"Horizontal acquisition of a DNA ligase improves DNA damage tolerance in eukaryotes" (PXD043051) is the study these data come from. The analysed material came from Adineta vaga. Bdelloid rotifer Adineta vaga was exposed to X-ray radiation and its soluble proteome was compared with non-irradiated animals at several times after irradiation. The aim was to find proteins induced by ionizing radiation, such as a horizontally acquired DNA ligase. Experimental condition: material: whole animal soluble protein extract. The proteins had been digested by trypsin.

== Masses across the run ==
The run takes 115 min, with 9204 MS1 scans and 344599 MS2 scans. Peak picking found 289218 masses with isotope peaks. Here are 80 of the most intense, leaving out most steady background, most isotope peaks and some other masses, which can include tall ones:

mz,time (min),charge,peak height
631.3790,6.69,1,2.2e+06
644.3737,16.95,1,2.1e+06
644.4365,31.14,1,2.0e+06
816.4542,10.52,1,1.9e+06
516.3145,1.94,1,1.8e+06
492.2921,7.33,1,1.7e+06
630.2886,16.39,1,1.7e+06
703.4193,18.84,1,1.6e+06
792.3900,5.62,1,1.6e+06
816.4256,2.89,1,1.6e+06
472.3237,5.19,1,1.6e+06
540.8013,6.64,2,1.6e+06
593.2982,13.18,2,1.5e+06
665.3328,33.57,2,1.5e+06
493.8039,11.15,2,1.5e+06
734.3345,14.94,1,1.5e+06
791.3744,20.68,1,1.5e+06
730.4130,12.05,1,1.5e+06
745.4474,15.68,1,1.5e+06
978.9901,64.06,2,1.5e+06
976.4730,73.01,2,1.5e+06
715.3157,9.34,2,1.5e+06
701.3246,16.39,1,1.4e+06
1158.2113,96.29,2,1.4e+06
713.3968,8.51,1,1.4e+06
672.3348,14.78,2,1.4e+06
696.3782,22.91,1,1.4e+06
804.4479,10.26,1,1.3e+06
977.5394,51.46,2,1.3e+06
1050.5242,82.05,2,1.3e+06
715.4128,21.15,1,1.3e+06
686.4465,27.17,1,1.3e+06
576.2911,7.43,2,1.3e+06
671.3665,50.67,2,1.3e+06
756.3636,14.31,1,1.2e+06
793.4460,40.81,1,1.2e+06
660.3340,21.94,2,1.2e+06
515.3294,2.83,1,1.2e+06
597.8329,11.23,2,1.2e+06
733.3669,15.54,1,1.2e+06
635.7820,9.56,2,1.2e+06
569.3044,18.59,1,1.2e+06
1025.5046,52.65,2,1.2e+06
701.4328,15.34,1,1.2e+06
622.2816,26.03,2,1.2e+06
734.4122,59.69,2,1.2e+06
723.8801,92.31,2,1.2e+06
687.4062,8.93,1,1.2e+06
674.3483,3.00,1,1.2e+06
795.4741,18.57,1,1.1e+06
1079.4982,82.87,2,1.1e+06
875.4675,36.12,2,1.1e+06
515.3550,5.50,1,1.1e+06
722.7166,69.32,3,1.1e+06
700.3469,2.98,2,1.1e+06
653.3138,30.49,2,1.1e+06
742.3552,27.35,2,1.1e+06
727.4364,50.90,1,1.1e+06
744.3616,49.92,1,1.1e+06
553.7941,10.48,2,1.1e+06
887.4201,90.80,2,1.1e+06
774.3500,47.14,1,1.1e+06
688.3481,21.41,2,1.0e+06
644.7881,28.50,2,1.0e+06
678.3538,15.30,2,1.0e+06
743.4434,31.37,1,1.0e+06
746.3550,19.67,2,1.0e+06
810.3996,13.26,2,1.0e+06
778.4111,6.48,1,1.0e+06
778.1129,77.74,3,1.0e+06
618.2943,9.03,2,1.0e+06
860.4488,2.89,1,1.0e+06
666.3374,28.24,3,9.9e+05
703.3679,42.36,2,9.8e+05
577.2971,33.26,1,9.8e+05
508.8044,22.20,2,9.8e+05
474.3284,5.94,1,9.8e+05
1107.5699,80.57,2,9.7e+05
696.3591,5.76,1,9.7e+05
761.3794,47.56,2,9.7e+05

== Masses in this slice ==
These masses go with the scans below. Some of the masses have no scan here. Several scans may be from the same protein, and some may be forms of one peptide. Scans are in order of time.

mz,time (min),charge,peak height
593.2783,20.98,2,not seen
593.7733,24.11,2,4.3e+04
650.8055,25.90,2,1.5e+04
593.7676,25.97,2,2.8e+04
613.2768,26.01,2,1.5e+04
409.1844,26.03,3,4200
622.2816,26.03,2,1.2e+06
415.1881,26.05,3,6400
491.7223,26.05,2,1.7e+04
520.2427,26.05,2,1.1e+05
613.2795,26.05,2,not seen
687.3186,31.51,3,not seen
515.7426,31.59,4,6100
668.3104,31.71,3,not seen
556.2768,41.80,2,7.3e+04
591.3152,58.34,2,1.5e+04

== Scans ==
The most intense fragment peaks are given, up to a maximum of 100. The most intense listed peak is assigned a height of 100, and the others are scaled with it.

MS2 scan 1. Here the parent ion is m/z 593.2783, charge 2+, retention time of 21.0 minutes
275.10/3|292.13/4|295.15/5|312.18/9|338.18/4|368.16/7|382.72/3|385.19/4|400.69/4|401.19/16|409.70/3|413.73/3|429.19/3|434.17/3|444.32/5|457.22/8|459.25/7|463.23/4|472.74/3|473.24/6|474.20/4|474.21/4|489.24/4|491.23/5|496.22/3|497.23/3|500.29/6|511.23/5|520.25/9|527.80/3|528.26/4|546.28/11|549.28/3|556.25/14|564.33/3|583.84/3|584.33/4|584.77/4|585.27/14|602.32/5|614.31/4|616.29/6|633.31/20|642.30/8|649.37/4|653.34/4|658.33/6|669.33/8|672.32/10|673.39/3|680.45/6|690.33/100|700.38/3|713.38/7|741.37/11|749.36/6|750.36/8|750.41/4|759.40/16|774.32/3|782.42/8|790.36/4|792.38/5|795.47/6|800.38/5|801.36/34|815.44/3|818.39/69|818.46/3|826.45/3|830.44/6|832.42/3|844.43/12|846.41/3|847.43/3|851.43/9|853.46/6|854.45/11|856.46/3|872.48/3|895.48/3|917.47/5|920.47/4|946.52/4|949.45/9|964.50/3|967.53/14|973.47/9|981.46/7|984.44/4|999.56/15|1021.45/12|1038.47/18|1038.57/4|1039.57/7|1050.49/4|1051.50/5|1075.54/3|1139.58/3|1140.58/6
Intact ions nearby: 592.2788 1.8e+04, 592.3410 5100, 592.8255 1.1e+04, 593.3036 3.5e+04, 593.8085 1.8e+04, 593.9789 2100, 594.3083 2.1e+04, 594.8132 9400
Call: FGYQGSSFHR (confidence 0.99)
From: a variant or close relative of Peptidyl-prolyl cis-trans isomerase (EDS130_LOCUS12117, A0A816D7C0, Adineta ricciae)
Peak annotations: 312.18 [y2], 459.25 [y3], 546.28 [y4], 633.31 [y5], 690.33 [y6], 818.39 [y7], 409.70 [y7^2+], 981.46 [y8], 491.23 [y8^2+], 1038.47 [y9], 368.16 [b3], 496.22 [b4], 295.15 [y2-17], 528.26 [y4-18], 616.29 [y5-17], 672.32 [y6-18], 800.38 [y7-18], 801.36 [y7-17], 400.69 [y7-18^2+], 401.19 [y7-17^2+], 1021.45 [y9-17], 511.23 [y9-17^2+], 584.77 [prec-17^2+]

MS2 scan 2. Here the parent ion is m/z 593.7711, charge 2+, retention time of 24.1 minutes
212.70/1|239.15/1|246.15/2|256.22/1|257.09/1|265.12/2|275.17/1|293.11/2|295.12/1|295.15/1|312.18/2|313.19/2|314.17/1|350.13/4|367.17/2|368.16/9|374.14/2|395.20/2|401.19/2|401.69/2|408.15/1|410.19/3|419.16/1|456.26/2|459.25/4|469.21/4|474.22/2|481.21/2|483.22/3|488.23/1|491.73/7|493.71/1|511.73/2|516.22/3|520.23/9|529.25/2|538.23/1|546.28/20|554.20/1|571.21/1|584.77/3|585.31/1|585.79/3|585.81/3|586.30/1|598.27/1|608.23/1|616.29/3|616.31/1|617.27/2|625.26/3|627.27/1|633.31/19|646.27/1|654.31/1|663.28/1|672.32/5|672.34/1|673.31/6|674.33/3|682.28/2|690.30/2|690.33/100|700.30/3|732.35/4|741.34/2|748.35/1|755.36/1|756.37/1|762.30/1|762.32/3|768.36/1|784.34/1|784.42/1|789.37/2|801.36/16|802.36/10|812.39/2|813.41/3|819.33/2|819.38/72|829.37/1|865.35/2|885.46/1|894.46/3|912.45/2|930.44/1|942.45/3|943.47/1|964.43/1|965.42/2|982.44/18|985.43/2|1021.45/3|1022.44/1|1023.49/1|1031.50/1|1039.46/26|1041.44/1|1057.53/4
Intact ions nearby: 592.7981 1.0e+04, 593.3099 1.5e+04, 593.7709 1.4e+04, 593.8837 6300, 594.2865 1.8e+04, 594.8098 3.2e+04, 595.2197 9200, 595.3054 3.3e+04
Call: FGYEGSSFHR (confidence 0.99)
From: a variant or close relative of Peptidyl-prolyl cis-trans isomerase (EDS130_LOCUS12117, A0A816D7C0, Adineta ricciae)
Peak annotations: 312.18 [y2], 459.25 [y3], 546.28 [y4], 633.31 [y5], 690.33 [y6], 819.38 [y7], 410.19 [y7^2+], 982.44 [y8], 491.73 [y8^2+], 1039.46 [y9], 520.23 [y9^2+], 368.16 [b3], 295.15 [y2-17], 529.25 [y4-17], 616.29 [y5-17], 672.32 [y6-18], 673.31 [y6-17], 801.36 [y7-18], 802.36 [y7-17], 401.19 [y7-18^2+], 964.43 [y8-18], 965.42 [y8-17], 483.22 [y8-17^2+], 1021.45 [y9-18], 1022.44 [y9-17], 584.77 [prec-18^2+], 265.12 [YE-28 internal], 293.11 [YE internal], 350.13 [GYE internal]

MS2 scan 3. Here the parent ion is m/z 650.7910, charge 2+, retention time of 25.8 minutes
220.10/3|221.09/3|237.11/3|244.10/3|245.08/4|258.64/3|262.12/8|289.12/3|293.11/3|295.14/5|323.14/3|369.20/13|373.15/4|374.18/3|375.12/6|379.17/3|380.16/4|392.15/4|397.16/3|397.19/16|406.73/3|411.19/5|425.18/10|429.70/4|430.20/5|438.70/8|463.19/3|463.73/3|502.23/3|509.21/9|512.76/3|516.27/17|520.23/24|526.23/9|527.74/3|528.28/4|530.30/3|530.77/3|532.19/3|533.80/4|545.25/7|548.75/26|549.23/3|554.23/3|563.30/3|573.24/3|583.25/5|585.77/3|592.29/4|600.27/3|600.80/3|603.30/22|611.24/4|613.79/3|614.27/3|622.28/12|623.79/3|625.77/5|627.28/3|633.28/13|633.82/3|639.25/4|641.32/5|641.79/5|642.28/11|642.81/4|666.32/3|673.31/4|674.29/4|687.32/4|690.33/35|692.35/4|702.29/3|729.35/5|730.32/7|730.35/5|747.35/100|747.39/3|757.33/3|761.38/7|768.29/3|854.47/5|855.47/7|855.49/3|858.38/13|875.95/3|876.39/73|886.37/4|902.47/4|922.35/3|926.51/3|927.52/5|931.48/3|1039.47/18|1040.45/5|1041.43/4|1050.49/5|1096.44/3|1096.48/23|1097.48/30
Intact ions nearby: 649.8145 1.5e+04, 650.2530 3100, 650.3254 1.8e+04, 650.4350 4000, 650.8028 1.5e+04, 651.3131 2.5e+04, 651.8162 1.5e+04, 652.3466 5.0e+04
Against scan 2, this peptide measures about 114.04 Da heavier. Moved by the same mass, divided by the ion's charge: scan 2's y5 to 747.35 (y6 here), y8 to 1096.48 (y9 here), y8^2+ to 548.75 (y9^2+ here).
Call: GFGYEGSSFH(cam)R (confidence 0.75)
From: a variant or close relative of Peptidyl-prolyl cis-trans isomerase (EDS130_LOCUS12117, A0A816D7C0, Adineta ricciae), if the peptide is right
Peak annotations: 369.20 [y2], 516.27 [y3], 603.30 [y4], 690.33 [y5], 747.35 [y6], 374.18 [y6^2+], 876.39 [y7], 438.70 [y7^2+], 1039.47 [y8], 520.23 [y8^2+], 1096.48 [y9], 548.75 [y9^2+], 622.28 [y10^2+], 262.12 [b3], 425.18 [b4], 554.23 [b5], 611.24 [b6], 729.35 [y6-18], 730.32 [y6-17], 858.38 [y7-18], 429.70 [y7-18^2+], 397.19 [a4], 526.23 [a5], 583.25 [a6], 641.79 [prec-18^2+], 293.11 [YE internal], 1097.48 [y9 iso1]

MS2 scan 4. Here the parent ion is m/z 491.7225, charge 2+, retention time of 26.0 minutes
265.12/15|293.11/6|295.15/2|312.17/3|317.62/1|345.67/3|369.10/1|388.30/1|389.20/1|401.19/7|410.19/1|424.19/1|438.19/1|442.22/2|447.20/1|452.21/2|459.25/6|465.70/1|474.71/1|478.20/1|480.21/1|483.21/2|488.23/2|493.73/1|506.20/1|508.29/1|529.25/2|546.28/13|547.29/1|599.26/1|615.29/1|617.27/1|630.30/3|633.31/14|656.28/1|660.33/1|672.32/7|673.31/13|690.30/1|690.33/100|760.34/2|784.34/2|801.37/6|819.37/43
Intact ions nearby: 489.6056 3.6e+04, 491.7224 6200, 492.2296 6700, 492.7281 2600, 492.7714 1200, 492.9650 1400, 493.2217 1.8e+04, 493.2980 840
Relative to scan 2, this peptide measures about 204.10 Da lighter. Recurring here: scan 2's y2, y3, y4, y5, y6, y7 and y7^2+.
Call: YEGSSFHR (confidence 0.99)
From: a variant or close relative of Peptidyl-prolyl cis-trans isomerase (EDS130_LOCUS12117, A0A816D7C0, Adineta ricciae)
Peak annotations: 312.17 [y2], 459.25 [y3], 546.28 [y4], 633.31 [y5], 690.33 [y6], 345.67 [y6^2+], 819.37 [y7], 410.19 [y7^2+], 293.11 [b2], 295.15 [y2-17], 442.22 [y3-17], 529.25 [y4-17], 672.32 [y6-18], 673.31 [y6-17], 801.37 [y7-18], 401.19 [y7-18^2+], 265.12 [a2], 483.21 [prec-17^2+]

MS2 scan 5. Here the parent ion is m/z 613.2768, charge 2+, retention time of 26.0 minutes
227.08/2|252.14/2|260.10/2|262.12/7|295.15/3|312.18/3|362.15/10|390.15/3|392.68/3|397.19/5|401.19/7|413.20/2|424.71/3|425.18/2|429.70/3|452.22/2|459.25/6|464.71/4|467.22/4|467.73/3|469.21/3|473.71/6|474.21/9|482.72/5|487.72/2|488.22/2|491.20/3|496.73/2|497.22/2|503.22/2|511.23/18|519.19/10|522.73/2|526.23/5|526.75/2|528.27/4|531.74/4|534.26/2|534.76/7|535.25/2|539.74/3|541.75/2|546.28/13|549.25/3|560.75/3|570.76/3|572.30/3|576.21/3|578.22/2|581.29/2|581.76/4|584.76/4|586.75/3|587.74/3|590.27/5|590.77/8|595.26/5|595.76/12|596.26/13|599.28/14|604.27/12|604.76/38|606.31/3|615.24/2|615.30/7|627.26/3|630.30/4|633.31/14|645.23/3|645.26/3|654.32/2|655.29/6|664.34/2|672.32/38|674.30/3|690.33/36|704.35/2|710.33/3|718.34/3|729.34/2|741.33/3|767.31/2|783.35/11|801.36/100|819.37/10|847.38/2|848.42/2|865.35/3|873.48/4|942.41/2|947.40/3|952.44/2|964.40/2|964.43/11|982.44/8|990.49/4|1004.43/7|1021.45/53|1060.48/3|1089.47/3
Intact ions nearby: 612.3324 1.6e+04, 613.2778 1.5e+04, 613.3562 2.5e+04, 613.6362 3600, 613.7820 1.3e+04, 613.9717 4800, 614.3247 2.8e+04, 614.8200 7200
Against scan 1, the neutral mass is about 40.00 Da heavier. Recurring here: scan 1's y2, y3, y4, y5 and y6. Shifted by that mass, divided by the ion's charge: that scan's y8 to 1021.45 (y9 here), y8^2+ to 511.23 (y9^2+ here).
Call: GFGYQ(-nh3)GSSFHR (confidence 0.90)
From: a variant or close relative of Peptidyl-prolyl cis-trans isomerase (EDS130_LOCUS12117, A0A816D7C0, Adineta ricciae)
Peak annotations: 312.18 [y2], 459.25 [y3], 546.28 [y4], 633.31 [y5], 690.33 [y6], 801.36 [y7], 401.19 [y7^2+], 964.43 [y8], 482.72 [y8^2+], 1021.45 [y9], 511.23 [y9^2+], 584.76 [y10^2+], 262.12 [b3], 425.18 [b4], 767.31 [b8], 295.15 [y2-17], 528.27 [y4-18], 615.30 [y5-18], 672.32 [y6-18], 783.35 [y7-18], 947.40 [y8-17], 473.71 [y8-18^2+], 474.21 [y8-17^2+], 1004.43 [y9-17], 519.19 [b5-17], 576.21 [b6-17], 397.19 [a4], 604.27 [prec-18^2+], 604.76 [prec-17^2+]

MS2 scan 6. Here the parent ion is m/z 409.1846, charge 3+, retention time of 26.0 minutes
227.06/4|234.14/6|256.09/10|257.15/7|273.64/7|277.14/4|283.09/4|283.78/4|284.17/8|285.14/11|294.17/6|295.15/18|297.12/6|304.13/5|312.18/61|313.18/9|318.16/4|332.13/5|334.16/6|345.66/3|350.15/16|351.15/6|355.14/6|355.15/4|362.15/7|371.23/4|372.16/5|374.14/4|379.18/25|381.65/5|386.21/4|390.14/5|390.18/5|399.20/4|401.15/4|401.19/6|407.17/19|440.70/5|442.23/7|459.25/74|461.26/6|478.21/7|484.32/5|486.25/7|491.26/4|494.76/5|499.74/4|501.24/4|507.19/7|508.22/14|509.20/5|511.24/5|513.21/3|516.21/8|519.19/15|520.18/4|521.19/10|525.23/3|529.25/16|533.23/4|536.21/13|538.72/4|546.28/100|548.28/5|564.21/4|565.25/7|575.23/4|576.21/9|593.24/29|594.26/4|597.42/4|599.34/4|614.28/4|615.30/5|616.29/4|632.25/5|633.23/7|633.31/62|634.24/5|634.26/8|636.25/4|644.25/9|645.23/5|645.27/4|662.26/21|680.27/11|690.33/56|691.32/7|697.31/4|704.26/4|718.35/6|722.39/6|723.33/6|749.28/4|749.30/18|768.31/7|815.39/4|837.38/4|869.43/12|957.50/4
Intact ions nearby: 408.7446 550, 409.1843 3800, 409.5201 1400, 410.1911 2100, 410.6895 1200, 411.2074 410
Relative to scan 2, the neutral mass is about 39.00 Da heavier. The peaks in common include that scan's y2, y3, y4, y5 and y6.
Call: GFGYE(-h2o)GSSFHR (confidence 0.90)
From: a variant or close relative of Peptidyl-prolyl cis-trans isomerase (EDS130_LOCUS12117, A0A816D7C0, Adineta ricciae)
Peak annotations: 312.18 [y2], 459.25 [y3], 546.28 [y4], 273.64 [y4^2+], 633.31 [y5], 690.33 [y6], 401.19 [y7^2+], 390.18 [y10^3+], 536.21 [b5], 593.24 [b6], 680.27 [b7], 294.17 [y2-18], 295.15 [y2-17], 529.25 [y4-17], 615.30 [y5-18], 407.17 [b4-18], 575.23 [b6-18], 662.26 [b7-18], 749.30 [b8-18], 508.22 [a5], 256.09 [E(-h2o)GS internal], 285.14 [FH internal], 332.13 [GYE(-h2o) internal]

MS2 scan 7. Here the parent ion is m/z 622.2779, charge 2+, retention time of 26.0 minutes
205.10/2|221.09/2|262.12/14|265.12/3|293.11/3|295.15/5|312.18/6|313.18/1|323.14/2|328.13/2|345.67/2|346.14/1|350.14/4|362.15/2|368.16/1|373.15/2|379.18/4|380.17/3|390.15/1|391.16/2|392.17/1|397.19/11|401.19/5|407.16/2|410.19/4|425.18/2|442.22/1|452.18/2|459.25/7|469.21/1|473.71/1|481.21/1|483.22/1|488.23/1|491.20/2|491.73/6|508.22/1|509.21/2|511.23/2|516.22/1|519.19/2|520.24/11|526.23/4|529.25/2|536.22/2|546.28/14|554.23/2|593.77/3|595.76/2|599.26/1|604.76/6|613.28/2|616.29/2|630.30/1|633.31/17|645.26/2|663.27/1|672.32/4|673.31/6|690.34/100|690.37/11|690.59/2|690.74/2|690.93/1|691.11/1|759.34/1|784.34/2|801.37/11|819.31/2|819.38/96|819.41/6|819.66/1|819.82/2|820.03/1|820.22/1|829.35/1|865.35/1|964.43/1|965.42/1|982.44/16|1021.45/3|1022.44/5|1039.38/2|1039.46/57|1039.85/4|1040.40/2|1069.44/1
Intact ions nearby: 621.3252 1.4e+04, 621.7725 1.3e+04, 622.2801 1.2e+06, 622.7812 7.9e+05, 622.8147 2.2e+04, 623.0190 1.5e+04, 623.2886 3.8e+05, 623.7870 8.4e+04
Relative to scan 6, this peptide measures about 18.01 Da heavier. Recurring here: that scan's y2, y3, y4, y5 and y6. Shifted by that mass, divided by the ion's charge: scan 6's b5 to 554.23, y7^2+ to 410.19.
Call: GFGYEGSSFHR (confidence 0.99)
From: a variant or close relative of Peptidyl-prolyl cis-trans isomerase (EDS130_LOCUS12117, A0A816D7C0, Adineta ricciae)
Peak annotations: 312.18 [y2], 459.25 [y3], 546.28 [y4], 633.31 [y5], 690.34 [y6], 345.67 [y6^2+], 819.38 [y7], 410.19 [y7^2+], 982.44 [y8], 491.73 [y8^2+], 1039.46 [y9], 520.24 [y9^2+], 593.77 [y10^2+], 205.10 [b2], 262.12 [b3], 425.18 [b4], 554.23 [b5], 1069.44 [b10], 442.22 [y3-17], 529.25 [y4-17], 616.29 [y5-17], 672.32 [y6-18], 673.31 [y6-17], 801.37 [y7-18], 401.19 [y7-18^2+], 964.43 [y8-18], 965.42 [y8-17], 1021.45 [y9-18], 1022.44 [y9-17], 511.23 [y9-18^2+], 536.22 [b5-18], 397.19 [a4], 526.23 [a5], 613.28 [prec-18^2+], 221.09 [GY internal], 265.12 [YE-28 internal], 293.11 [YE internal], 350.14 [GYE internal], 368.16 [FGY internal]

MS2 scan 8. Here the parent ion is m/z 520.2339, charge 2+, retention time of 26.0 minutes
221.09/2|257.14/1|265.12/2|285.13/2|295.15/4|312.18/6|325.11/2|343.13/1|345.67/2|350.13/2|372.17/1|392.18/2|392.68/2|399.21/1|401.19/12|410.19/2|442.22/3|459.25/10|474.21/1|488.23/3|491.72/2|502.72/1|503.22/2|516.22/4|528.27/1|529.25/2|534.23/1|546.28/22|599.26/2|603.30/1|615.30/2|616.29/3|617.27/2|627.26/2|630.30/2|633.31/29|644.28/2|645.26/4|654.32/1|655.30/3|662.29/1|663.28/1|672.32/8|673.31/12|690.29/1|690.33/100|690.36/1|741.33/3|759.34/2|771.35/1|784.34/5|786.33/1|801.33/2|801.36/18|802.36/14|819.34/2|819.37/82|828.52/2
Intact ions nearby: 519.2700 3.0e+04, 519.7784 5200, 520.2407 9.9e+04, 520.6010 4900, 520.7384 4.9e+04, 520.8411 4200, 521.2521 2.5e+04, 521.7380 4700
Compared with scan 4, this peptide measures about 57.02 Da heavier. The two peak together, so the shorter may have broken off the longer in the ion source. The peaks in common include that scan's y2, y3, y4, y5, y6, y6^2+, y7 and y7^2+. Moved by the same mass: scan 4's b2 to 350.13 (b3 here).
Call: GYEGSSFHR (confidence 0.99)
From: a variant or close relative of Peptidyl-prolyl cis-trans isomerase (EDS130_LOCUS12117, A0A816D7C0, Adineta ricciae)
Peak annotations: 312.18 [y2], 459.25 [y3], 546.28 [y4], 633.31 [y5], 690.33 [y6], 345.67 [y6^2+], 819.37 [y7], 410.19 [y7^2+], 491.72 [y8^2+], 221.09 [b2], 350.13 [b3], 295.15 [y2-17], 442.22 [y3-17], 528.27 [y4-18], 529.25 [y4-17], 615.30 [y5-18], 616.29 [y5-17], 672.32 [y6-18], 673.31 [y6-17], 801.36 [y7-18], 401.19 [y7-18^2+], 257.14 [FH-28 internal], 285.13 [FH internal], 372.17 [SFH internal]

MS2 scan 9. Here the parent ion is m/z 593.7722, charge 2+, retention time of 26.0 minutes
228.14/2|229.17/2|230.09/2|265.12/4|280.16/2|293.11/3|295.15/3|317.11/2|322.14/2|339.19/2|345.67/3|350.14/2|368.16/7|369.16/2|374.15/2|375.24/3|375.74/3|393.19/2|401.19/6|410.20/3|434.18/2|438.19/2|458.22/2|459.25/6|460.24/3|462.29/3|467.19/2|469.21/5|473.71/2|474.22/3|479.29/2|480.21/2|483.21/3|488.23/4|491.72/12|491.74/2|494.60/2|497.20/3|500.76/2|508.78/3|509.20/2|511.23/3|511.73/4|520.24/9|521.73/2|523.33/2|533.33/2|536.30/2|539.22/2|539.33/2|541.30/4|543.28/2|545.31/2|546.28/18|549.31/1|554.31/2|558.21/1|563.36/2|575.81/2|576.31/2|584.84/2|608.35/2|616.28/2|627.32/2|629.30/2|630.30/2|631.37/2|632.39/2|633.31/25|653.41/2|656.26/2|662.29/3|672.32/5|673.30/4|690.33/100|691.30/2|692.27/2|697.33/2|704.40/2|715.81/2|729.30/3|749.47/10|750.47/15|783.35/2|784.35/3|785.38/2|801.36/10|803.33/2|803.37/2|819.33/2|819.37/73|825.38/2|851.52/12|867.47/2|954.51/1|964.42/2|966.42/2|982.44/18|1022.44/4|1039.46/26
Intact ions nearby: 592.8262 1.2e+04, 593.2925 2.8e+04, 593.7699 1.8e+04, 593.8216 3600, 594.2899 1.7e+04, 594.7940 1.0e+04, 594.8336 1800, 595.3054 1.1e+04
Same precursor as scan 2, but 2 min later. The peaks in common include that scan's y5, y6, y7, y7^2+, y8, y8^2+, y9 and y9^2+.
Call: FGYEGSSFHR (confidence 0.99)
From: a variant or close relative of Peptidyl-prolyl cis-trans isomerase (EDS130_LOCUS12117, A0A816D7C0, Adineta ricciae)
Peak annotations: 459.25 [y3], 546.28 [y4], 633.31 [y5], 690.33 [y6], 345.67 [y6^2+], 819.37 [y7], 410.20 [y7^2+], 982.44 [y8], 491.72 [y8^2+], 1039.46 [y9], 520.24 [y9^2+], 368.16 [b3], 497.20 [b4], 295.15 [y2-17], 616.28 [y5-17], 672.32 [y6-18], 673.30 [y6-17], 801.36 [y7-18], 401.19 [y7-18^2+], 964.42 [y8-18], 483.21 [y8-17^2+], 1022.44 [y9-17], 511.23 [y9-18^2+], 469.21 [a4], 265.12 [YE-28 internal], 293.11 [YE internal], 322.14 [SSF internal], 350.14 [GYE internal]

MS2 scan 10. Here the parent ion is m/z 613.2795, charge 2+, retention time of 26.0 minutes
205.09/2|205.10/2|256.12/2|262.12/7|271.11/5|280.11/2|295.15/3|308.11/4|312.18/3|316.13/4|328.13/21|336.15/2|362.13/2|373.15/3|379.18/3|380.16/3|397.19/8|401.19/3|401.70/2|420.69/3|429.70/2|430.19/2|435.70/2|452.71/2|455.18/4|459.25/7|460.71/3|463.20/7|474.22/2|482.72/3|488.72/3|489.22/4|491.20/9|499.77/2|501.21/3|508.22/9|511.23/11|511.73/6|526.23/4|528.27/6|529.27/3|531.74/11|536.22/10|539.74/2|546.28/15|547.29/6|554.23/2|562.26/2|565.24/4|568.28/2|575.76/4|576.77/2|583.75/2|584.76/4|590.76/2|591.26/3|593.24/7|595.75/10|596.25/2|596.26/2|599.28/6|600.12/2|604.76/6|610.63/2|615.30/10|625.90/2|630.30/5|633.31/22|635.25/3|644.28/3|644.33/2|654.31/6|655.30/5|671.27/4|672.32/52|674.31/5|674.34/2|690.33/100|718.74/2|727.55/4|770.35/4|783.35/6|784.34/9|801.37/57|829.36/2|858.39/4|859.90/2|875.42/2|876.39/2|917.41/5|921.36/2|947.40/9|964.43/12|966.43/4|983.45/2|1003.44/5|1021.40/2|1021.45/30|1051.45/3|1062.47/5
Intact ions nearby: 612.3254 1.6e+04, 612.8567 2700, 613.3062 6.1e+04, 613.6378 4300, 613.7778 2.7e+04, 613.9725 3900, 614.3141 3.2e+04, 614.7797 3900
Call: GFGYQ(-nh3)GSSFHR (confidence 0.40)
From: a variant or close relative of Peptidyl-prolyl cis-trans isomerase (EDS130_LOCUS12117, A0A816D7C0, Adineta ricciae), if the peptide is right
Peak annotations: 312.18 [y2], 459.25 [y3], 546.28 [y4], 633.31 [y5], 690.33 [y6], 801.37 [y7], 401.19 [y7^2+], 964.43 [y8], 482.72 [y8^2+], 1021.45 [y9], 511.23 [y9^2+], 584.76 [y10^2+], 205.10 [b2], 262.12 [b3], 536.22 [b5], 593.24 [b6], 1051.45 [b10], 295.15 [y2-17], 528.27 [y4-18], 615.30 [y5-18], 672.32 [y6-18], 783.35 [y7-18], 784.34 [y7-17], 947.40 [y8-17], 1003.44 [y9-18], 575.76 [y10-18^2+], 508.22 [a5], 565.24 [a6], 604.76 [prec-17^2+]

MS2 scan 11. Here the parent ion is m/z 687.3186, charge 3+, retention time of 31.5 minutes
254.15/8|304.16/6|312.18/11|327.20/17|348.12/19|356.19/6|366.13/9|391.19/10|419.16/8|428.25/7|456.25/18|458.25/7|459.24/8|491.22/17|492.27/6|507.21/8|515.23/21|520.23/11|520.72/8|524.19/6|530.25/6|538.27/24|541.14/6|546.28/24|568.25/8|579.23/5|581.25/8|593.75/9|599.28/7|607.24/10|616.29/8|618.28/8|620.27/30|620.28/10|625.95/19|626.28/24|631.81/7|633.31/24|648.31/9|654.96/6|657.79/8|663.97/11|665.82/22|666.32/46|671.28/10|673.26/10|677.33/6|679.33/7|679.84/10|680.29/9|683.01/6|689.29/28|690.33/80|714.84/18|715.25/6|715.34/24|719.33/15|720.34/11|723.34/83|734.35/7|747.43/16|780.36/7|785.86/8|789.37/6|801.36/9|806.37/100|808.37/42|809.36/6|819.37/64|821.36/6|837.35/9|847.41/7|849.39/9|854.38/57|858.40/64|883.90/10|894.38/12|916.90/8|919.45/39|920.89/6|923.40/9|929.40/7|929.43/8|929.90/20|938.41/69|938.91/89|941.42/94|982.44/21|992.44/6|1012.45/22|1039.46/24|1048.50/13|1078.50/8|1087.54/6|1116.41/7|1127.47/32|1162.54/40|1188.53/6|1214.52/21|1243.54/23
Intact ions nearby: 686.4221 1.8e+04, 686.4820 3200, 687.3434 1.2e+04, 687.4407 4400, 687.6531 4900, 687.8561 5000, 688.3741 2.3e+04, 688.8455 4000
Compared with scan 7, this peptide measures about 816.39 Da heavier. Recurring here: that scan's y3, y4, y5, y6, y7, y8, y9 and y9^2+. Shifted by that mass: that scan's b3 to 1078.50 (b10 here).
Call: ALC(cam)TGEK(cam)GFGYEGSSFHR (confidence 0.70)
From: a variant or close relative of Peptidyl-prolyl cis-trans isomerase (EDS130_LOCUS12117, A0A816D7C0, Adineta ricciae), if the peptide is right
Peak annotations: 312.18 [y2], 459.24 [y3], 546.28 [y4], 633.31 [y5], 690.33 [y6], 819.37 [y7], 982.44 [y8], 1039.46 [y9], 520.23 [y9^2+], 1243.54 [y11], 714.84 [y12^2+], 858.40 [y15^2+], 938.41 [y16^2+], 625.95 [y16^3+], 1078.50 [b10], 801.36 [b15^2+], 616.29 [y5-17], 849.39 [y15-18^2+], 929.40 [y16-18^2+], 929.90 [y16-17^2+], 626.28 [y16^3+ iso1], 715.34 [y12^2+ iso1], 938.91 [y16^2+ iso1]

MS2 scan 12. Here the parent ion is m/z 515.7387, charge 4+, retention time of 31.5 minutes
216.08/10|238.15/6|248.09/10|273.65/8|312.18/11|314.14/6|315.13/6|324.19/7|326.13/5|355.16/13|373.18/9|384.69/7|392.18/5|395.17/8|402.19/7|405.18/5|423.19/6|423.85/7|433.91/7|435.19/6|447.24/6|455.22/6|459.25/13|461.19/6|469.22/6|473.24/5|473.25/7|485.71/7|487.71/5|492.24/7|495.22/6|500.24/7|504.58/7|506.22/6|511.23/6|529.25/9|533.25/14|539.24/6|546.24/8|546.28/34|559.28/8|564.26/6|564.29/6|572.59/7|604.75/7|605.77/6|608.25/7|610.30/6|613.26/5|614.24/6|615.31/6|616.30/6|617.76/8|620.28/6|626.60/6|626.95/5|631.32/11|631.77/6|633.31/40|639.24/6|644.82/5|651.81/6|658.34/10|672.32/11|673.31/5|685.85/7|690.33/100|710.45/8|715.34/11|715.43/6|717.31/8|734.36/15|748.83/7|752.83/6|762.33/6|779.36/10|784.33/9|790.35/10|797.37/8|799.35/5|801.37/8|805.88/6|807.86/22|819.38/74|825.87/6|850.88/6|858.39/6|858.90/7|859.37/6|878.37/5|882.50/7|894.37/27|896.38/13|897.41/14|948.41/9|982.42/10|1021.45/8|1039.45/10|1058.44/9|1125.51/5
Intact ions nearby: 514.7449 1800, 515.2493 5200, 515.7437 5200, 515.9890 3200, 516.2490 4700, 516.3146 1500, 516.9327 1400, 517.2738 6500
Relative to scan 7, this peptide measures about 816.38 Da heavier. Recurring here: scan 7's y2, y3, y4, y5, y6, y7, y8 and y9.
Call: ALC(cam)TGEK(cam)GFGYEGSSFHR (confidence 0.70)
From: a variant or close relative of Peptidyl-prolyl cis-trans isomerase (EDS130_LOCUS12117, A0A816D7C0, Adineta ricciae), if the peptide is right
Peak annotations: 312.18 [y2], 459.25 [y3], 546.28 [y4], 633.31 [y5], 690.33 [y6], 819.38 [y7], 982.42 [y8], 1039.45 [y9], 779.36 [y13^2+], 807.86 [y14^2+], 858.39 [y15^2+], 572.59 [y15^3+], 511.23 [b9^2+], 529.25 [y4-17], 615.31 [y5-18], 672.32 [y6-18], 673.31 [y6-17], 801.37 [y7-18], 1021.45 [y9-18], 799.35 [y14-17^2+], 748.83 [b14-18^2+], 473.24 [TGEK(cam) internal], 858.90 [y15^2+ iso1]

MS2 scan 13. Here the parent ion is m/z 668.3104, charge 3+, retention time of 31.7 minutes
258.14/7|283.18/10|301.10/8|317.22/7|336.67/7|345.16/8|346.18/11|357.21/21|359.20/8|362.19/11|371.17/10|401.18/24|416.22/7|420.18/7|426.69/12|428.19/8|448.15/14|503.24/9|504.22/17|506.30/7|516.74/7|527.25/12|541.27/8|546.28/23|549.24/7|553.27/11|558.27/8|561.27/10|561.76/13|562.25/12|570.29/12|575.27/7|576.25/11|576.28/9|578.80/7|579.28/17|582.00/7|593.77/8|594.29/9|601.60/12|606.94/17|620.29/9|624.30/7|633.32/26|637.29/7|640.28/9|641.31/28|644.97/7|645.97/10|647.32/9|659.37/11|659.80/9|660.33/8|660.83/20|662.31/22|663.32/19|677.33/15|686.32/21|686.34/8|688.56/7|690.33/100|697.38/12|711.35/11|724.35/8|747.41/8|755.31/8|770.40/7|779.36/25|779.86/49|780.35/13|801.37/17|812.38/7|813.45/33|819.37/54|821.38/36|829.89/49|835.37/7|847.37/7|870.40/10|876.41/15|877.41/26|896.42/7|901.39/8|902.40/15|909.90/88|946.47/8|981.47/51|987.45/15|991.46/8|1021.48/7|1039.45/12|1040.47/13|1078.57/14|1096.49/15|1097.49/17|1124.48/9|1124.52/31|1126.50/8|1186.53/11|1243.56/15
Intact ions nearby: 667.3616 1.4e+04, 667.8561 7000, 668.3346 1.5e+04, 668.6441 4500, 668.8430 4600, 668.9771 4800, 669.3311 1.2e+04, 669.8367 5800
Against scan 7, the neutral mass is about 759.37 Da heavier. The peaks in common include that scan's y4, y5, y6, y7, y9 and y10^2+. Moved by the same mass: scan 7's b3 to 1021.48 (b10 here).
Call: ALC(cam)TGEKGFGYEGSSFHR (confidence 0.99)
From: a variant or close relative of Peptidyl-prolyl cis-trans isomerase (EDS130_LOCUS12117, A0A816D7C0, Adineta ricciae)
Peak annotations: 546.28 [y4], 633.32 [y5], 690.33 [y6], 819.37 [y7], 1039.45 [y9], 1186.53 [y10], 593.77 [y10^2+], 1243.56 [y11], 686.32 [y12^2+], 779.36 [y14^2+], 829.89 [y15^2+], 909.90 [y16^2+], 606.94 [y16^3+], 345.16 [b3], 503.24 [b5], 1021.48 [b10], 336.67 [y6-18^2+], 801.37 [y7-18], 401.18 [y7-18^2+], 677.33 [y12-18^2+], 901.39 [y16-17^2+], 428.19 [b4-18], 662.31 [prec-18^3+], 416.22 [TGEK internal], 448.15 [C(cam)TGE internal]

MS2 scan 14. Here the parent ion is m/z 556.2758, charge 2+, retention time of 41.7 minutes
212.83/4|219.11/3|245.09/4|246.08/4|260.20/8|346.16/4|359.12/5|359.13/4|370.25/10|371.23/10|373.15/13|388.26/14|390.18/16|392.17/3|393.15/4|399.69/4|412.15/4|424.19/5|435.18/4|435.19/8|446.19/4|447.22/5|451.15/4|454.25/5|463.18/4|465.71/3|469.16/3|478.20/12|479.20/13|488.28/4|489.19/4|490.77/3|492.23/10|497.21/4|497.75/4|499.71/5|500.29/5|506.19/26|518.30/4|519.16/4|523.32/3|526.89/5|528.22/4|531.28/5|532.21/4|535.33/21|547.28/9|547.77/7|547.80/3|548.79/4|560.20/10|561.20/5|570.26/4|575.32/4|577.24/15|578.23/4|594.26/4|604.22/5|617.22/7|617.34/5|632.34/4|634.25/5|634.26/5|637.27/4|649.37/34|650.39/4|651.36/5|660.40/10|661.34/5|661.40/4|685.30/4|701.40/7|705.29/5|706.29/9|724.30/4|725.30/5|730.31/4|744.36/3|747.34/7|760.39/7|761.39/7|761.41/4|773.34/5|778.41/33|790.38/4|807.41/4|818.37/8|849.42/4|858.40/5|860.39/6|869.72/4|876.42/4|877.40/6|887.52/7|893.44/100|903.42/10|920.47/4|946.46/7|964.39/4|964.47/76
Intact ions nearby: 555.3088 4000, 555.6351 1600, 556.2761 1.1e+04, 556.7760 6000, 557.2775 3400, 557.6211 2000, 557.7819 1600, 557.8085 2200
Call: FADENFQIK (confidence 0.50); or FADENFQLK (confidence 0.50)
From: a variant or close relative of Peptidyl-prolyl cis-trans isomerase (EDS130_LOCUS12117, A0A816D7C0, Adineta ricciae)
Peak annotations for the first candidate: 260.20 [y2], 388.26 [y3], 535.33 [y4], 649.37 [y5], 778.41 [y6], 893.44 [y7], 447.22 [y7^2+], 964.47 [y8], 219.11 [b2], 463.18 [b4], 577.24 [b5], 724.30 [b6], 370.25 [y3-18], 371.23 [y3-17], 518.30 [y4-17], 632.34 [y5-17], 760.39 [y6-18], 761.39 [y6-17], 876.42 [y7-17], 946.46 [y8-18], 560.20 [b5-17], 706.29 [b6-18], 547.28 [prec-18^2+], 547.77 [prec-17^2+], 390.18 [NFQ internal], 506.19 [DENF internal]

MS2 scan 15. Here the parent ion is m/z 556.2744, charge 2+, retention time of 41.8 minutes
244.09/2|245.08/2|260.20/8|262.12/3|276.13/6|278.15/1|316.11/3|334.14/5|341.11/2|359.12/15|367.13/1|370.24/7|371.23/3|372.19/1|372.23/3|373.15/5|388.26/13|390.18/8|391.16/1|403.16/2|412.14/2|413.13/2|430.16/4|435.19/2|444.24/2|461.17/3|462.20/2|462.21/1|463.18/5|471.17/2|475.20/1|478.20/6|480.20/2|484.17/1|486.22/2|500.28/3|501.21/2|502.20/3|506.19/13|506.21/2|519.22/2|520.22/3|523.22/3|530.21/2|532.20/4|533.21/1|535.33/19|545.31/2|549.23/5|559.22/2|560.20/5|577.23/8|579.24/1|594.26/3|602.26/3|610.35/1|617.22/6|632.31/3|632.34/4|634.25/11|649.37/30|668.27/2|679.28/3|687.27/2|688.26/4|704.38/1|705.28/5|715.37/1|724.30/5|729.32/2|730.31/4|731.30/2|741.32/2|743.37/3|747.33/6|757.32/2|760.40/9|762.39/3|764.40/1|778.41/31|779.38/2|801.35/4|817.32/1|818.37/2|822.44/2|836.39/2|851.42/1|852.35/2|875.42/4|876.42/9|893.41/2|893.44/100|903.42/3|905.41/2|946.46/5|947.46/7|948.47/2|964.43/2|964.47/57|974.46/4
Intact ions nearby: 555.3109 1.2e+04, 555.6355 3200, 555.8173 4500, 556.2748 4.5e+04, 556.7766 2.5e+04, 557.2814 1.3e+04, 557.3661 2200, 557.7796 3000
Call: FADENFQIK (confidence 0.50); or FADENFQLK (confidence 0.50)
From: a variant or close relative of Peptidyl-prolyl cis-trans isomerase (EDS130_LOCUS12117, A0A816D7C0, Adineta ricciae)
Peak annotations for the first candidate: 260.20 [y2], 388.26 [y3], 535.33 [y4], 649.37 [y5], 778.41 [y6], 893.44 [y7], 964.47 [y8], 334.14 [b3], 463.18 [b4], 577.23 [b5], 724.30 [b6], 852.35 [b7], 370.24 [y3-18], 371.23 [y3-17], 632.34 [y5-17], 760.40 [y6-18], 875.42 [y7-18], 876.42 [y7-17], 946.46 [y8-18], 559.22 [b5-18], 560.20 [b5-17], 435.19 [a4], 549.23 [a5], 244.09 [EN internal], 245.08 [DE internal], 276.13 [FQ internal], 316.11 [ADE internal], 341.11 [DEN-18 internal], 359.12 [DEN internal], 373.15 [ENF-18 internal], 390.18 [NFQ internal], 391.16 [ENF internal], 430.16 [ADEN internal], 506.19 [DENF internal], 519.22 [ENFQ internal]

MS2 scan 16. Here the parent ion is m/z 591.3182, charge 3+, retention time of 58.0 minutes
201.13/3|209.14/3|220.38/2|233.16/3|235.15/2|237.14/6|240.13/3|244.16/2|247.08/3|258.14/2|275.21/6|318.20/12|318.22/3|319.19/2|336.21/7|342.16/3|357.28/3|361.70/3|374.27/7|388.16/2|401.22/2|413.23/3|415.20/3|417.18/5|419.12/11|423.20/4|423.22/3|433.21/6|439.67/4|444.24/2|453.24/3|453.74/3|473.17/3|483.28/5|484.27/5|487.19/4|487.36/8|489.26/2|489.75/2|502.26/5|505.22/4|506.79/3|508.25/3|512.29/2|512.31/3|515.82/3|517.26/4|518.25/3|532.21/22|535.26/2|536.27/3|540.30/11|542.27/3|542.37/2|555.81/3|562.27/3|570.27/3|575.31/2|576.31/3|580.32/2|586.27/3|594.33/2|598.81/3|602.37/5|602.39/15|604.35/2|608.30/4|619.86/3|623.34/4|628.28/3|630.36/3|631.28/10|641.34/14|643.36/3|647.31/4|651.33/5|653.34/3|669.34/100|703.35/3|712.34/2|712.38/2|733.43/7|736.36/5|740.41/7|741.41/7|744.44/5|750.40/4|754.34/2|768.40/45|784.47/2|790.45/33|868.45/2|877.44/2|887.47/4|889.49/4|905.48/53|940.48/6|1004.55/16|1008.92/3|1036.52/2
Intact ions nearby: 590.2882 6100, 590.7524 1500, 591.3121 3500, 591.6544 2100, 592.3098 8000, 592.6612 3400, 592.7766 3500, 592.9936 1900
Call: HVVFGEVVDGMDIVKK (confidence 0.50); or HVVFGEVVDGMDLVKK (confidence 0.50)
From: a variant or close relative of Peptidyl-prolyl cis-trans isomerase (EDS130_LOCUS12117, A0A816D7C0, Adineta ricciae)
Peak annotations for the first candidate: 275.21 [y2], 374.27 [y3], 487.36 [y4], 602.39 [y5], 733.43 [y6], 790.45 [y7], 905.48 [y8], 453.24 [y8^2+], 1004.55 [y9], 237.14 [b2], 336.21 [b3], 483.28 [b4], 540.30 [b5], 669.34 [b6], 768.40 [b7], 887.47 [y8-18], 444.24 [y8-18^2+], 318.20 [b3-18], 651.33 [b6-18], 750.40 [b7-18], 209.14 [a2], 641.34 [a6], 740.41 [a7], 247.08 [MD internal], 417.18 [GMDI internal], 419.12 [DGMD internal], 433.21 [VFGE internal]

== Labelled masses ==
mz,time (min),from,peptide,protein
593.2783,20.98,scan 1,FGYQGSSFHR,a variant or close relative of Peptidyl-prolyl cis-trans isomerase (A0A816D7C0)
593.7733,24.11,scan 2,FGYEGSSFHR,a variant or close relative of Peptidyl-prolyl cis-trans isomerase (A0A816D7C0)
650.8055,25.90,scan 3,GFGYEGSSFH(cam)R (uncertain),"a variant or close relative of Peptidyl-prolyl cis-trans isomerase (A0A816D7C0), if the peptide is right"
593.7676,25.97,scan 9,FGYEGSSFHR,a variant or close relative of Peptidyl-prolyl cis-trans isomerase (A0A816D7C0)
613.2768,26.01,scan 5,GFGYQ(-nh3)GSSFHR,a variant or close relative of Peptidyl-prolyl cis-trans isomerase (A0A816D7C0)
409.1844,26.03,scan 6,GFGYE(-h2o)GSSFHR,a variant or close relative of Peptidyl-prolyl cis-trans isomerase (A0A816D7C0)
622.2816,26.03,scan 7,GFGYEGSSFHR,a variant or close relative of Peptidyl-prolyl cis-trans isomerase (A0A816D7C0)
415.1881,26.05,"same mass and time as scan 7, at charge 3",GFGYEGSSFHR,a variant or close relative of Peptidyl-prolyl cis-trans isomerase (A0A816D7C0)
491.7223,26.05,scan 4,YEGSSFHR,a variant or close relative of Peptidyl-prolyl cis-trans isomerase (A0A816D7C0)
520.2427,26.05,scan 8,GYEGSSFHR,a variant or close relative of Peptidyl-prolyl cis-trans isomerase (A0A816D7C0)
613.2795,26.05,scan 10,GFGYQ(-nh3)GSSFHR (only a guess),"a variant or close relative of Peptidyl-prolyl cis-trans isomerase (A0A816D7C0), if the peptide is right"
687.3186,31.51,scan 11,ALC(cam)TGEK(cam)GFGYEGSSFHR (uncertain),"a variant or close relative of Peptidyl-prolyl cis-trans isomerase (A0A816D7C0), if the peptide is right"
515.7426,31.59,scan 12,ALC(cam)TGEK(cam)GFGYEGSSFHR (uncertain),"a variant or close relative of Peptidyl-prolyl cis-trans isomerase (A0A816D7C0), if the peptide is right"
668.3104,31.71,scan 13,ALC(cam)TGEKGFGYEGSSFHR,a variant or close relative of Peptidyl-prolyl cis-trans isomerase (A0A816D7C0)
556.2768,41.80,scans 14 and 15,FADENFQIK (I or L uncertain),a variant or close relative of Peptidyl-prolyl cis-trans isomerase (A0A816D7C0)
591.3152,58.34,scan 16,HVVFGEVVDGMDIVKK (I or L uncertain),a variant or close relative of Peptidyl-prolyl cis-trans isomerase (A0A816D7C0)

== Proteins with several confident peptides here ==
- Scans 1, 2, 4, 5, 6, 7, 8, 9, 13, 14, 15 and 16: 9 peptides of Peptidyl-prolyl cis-trans isomerase (EDS130_LOCUS12117, A0A816D7C0, Adineta ricciae) or of its close relatives. Scans 3, 10, 11 and 12 may belong here too.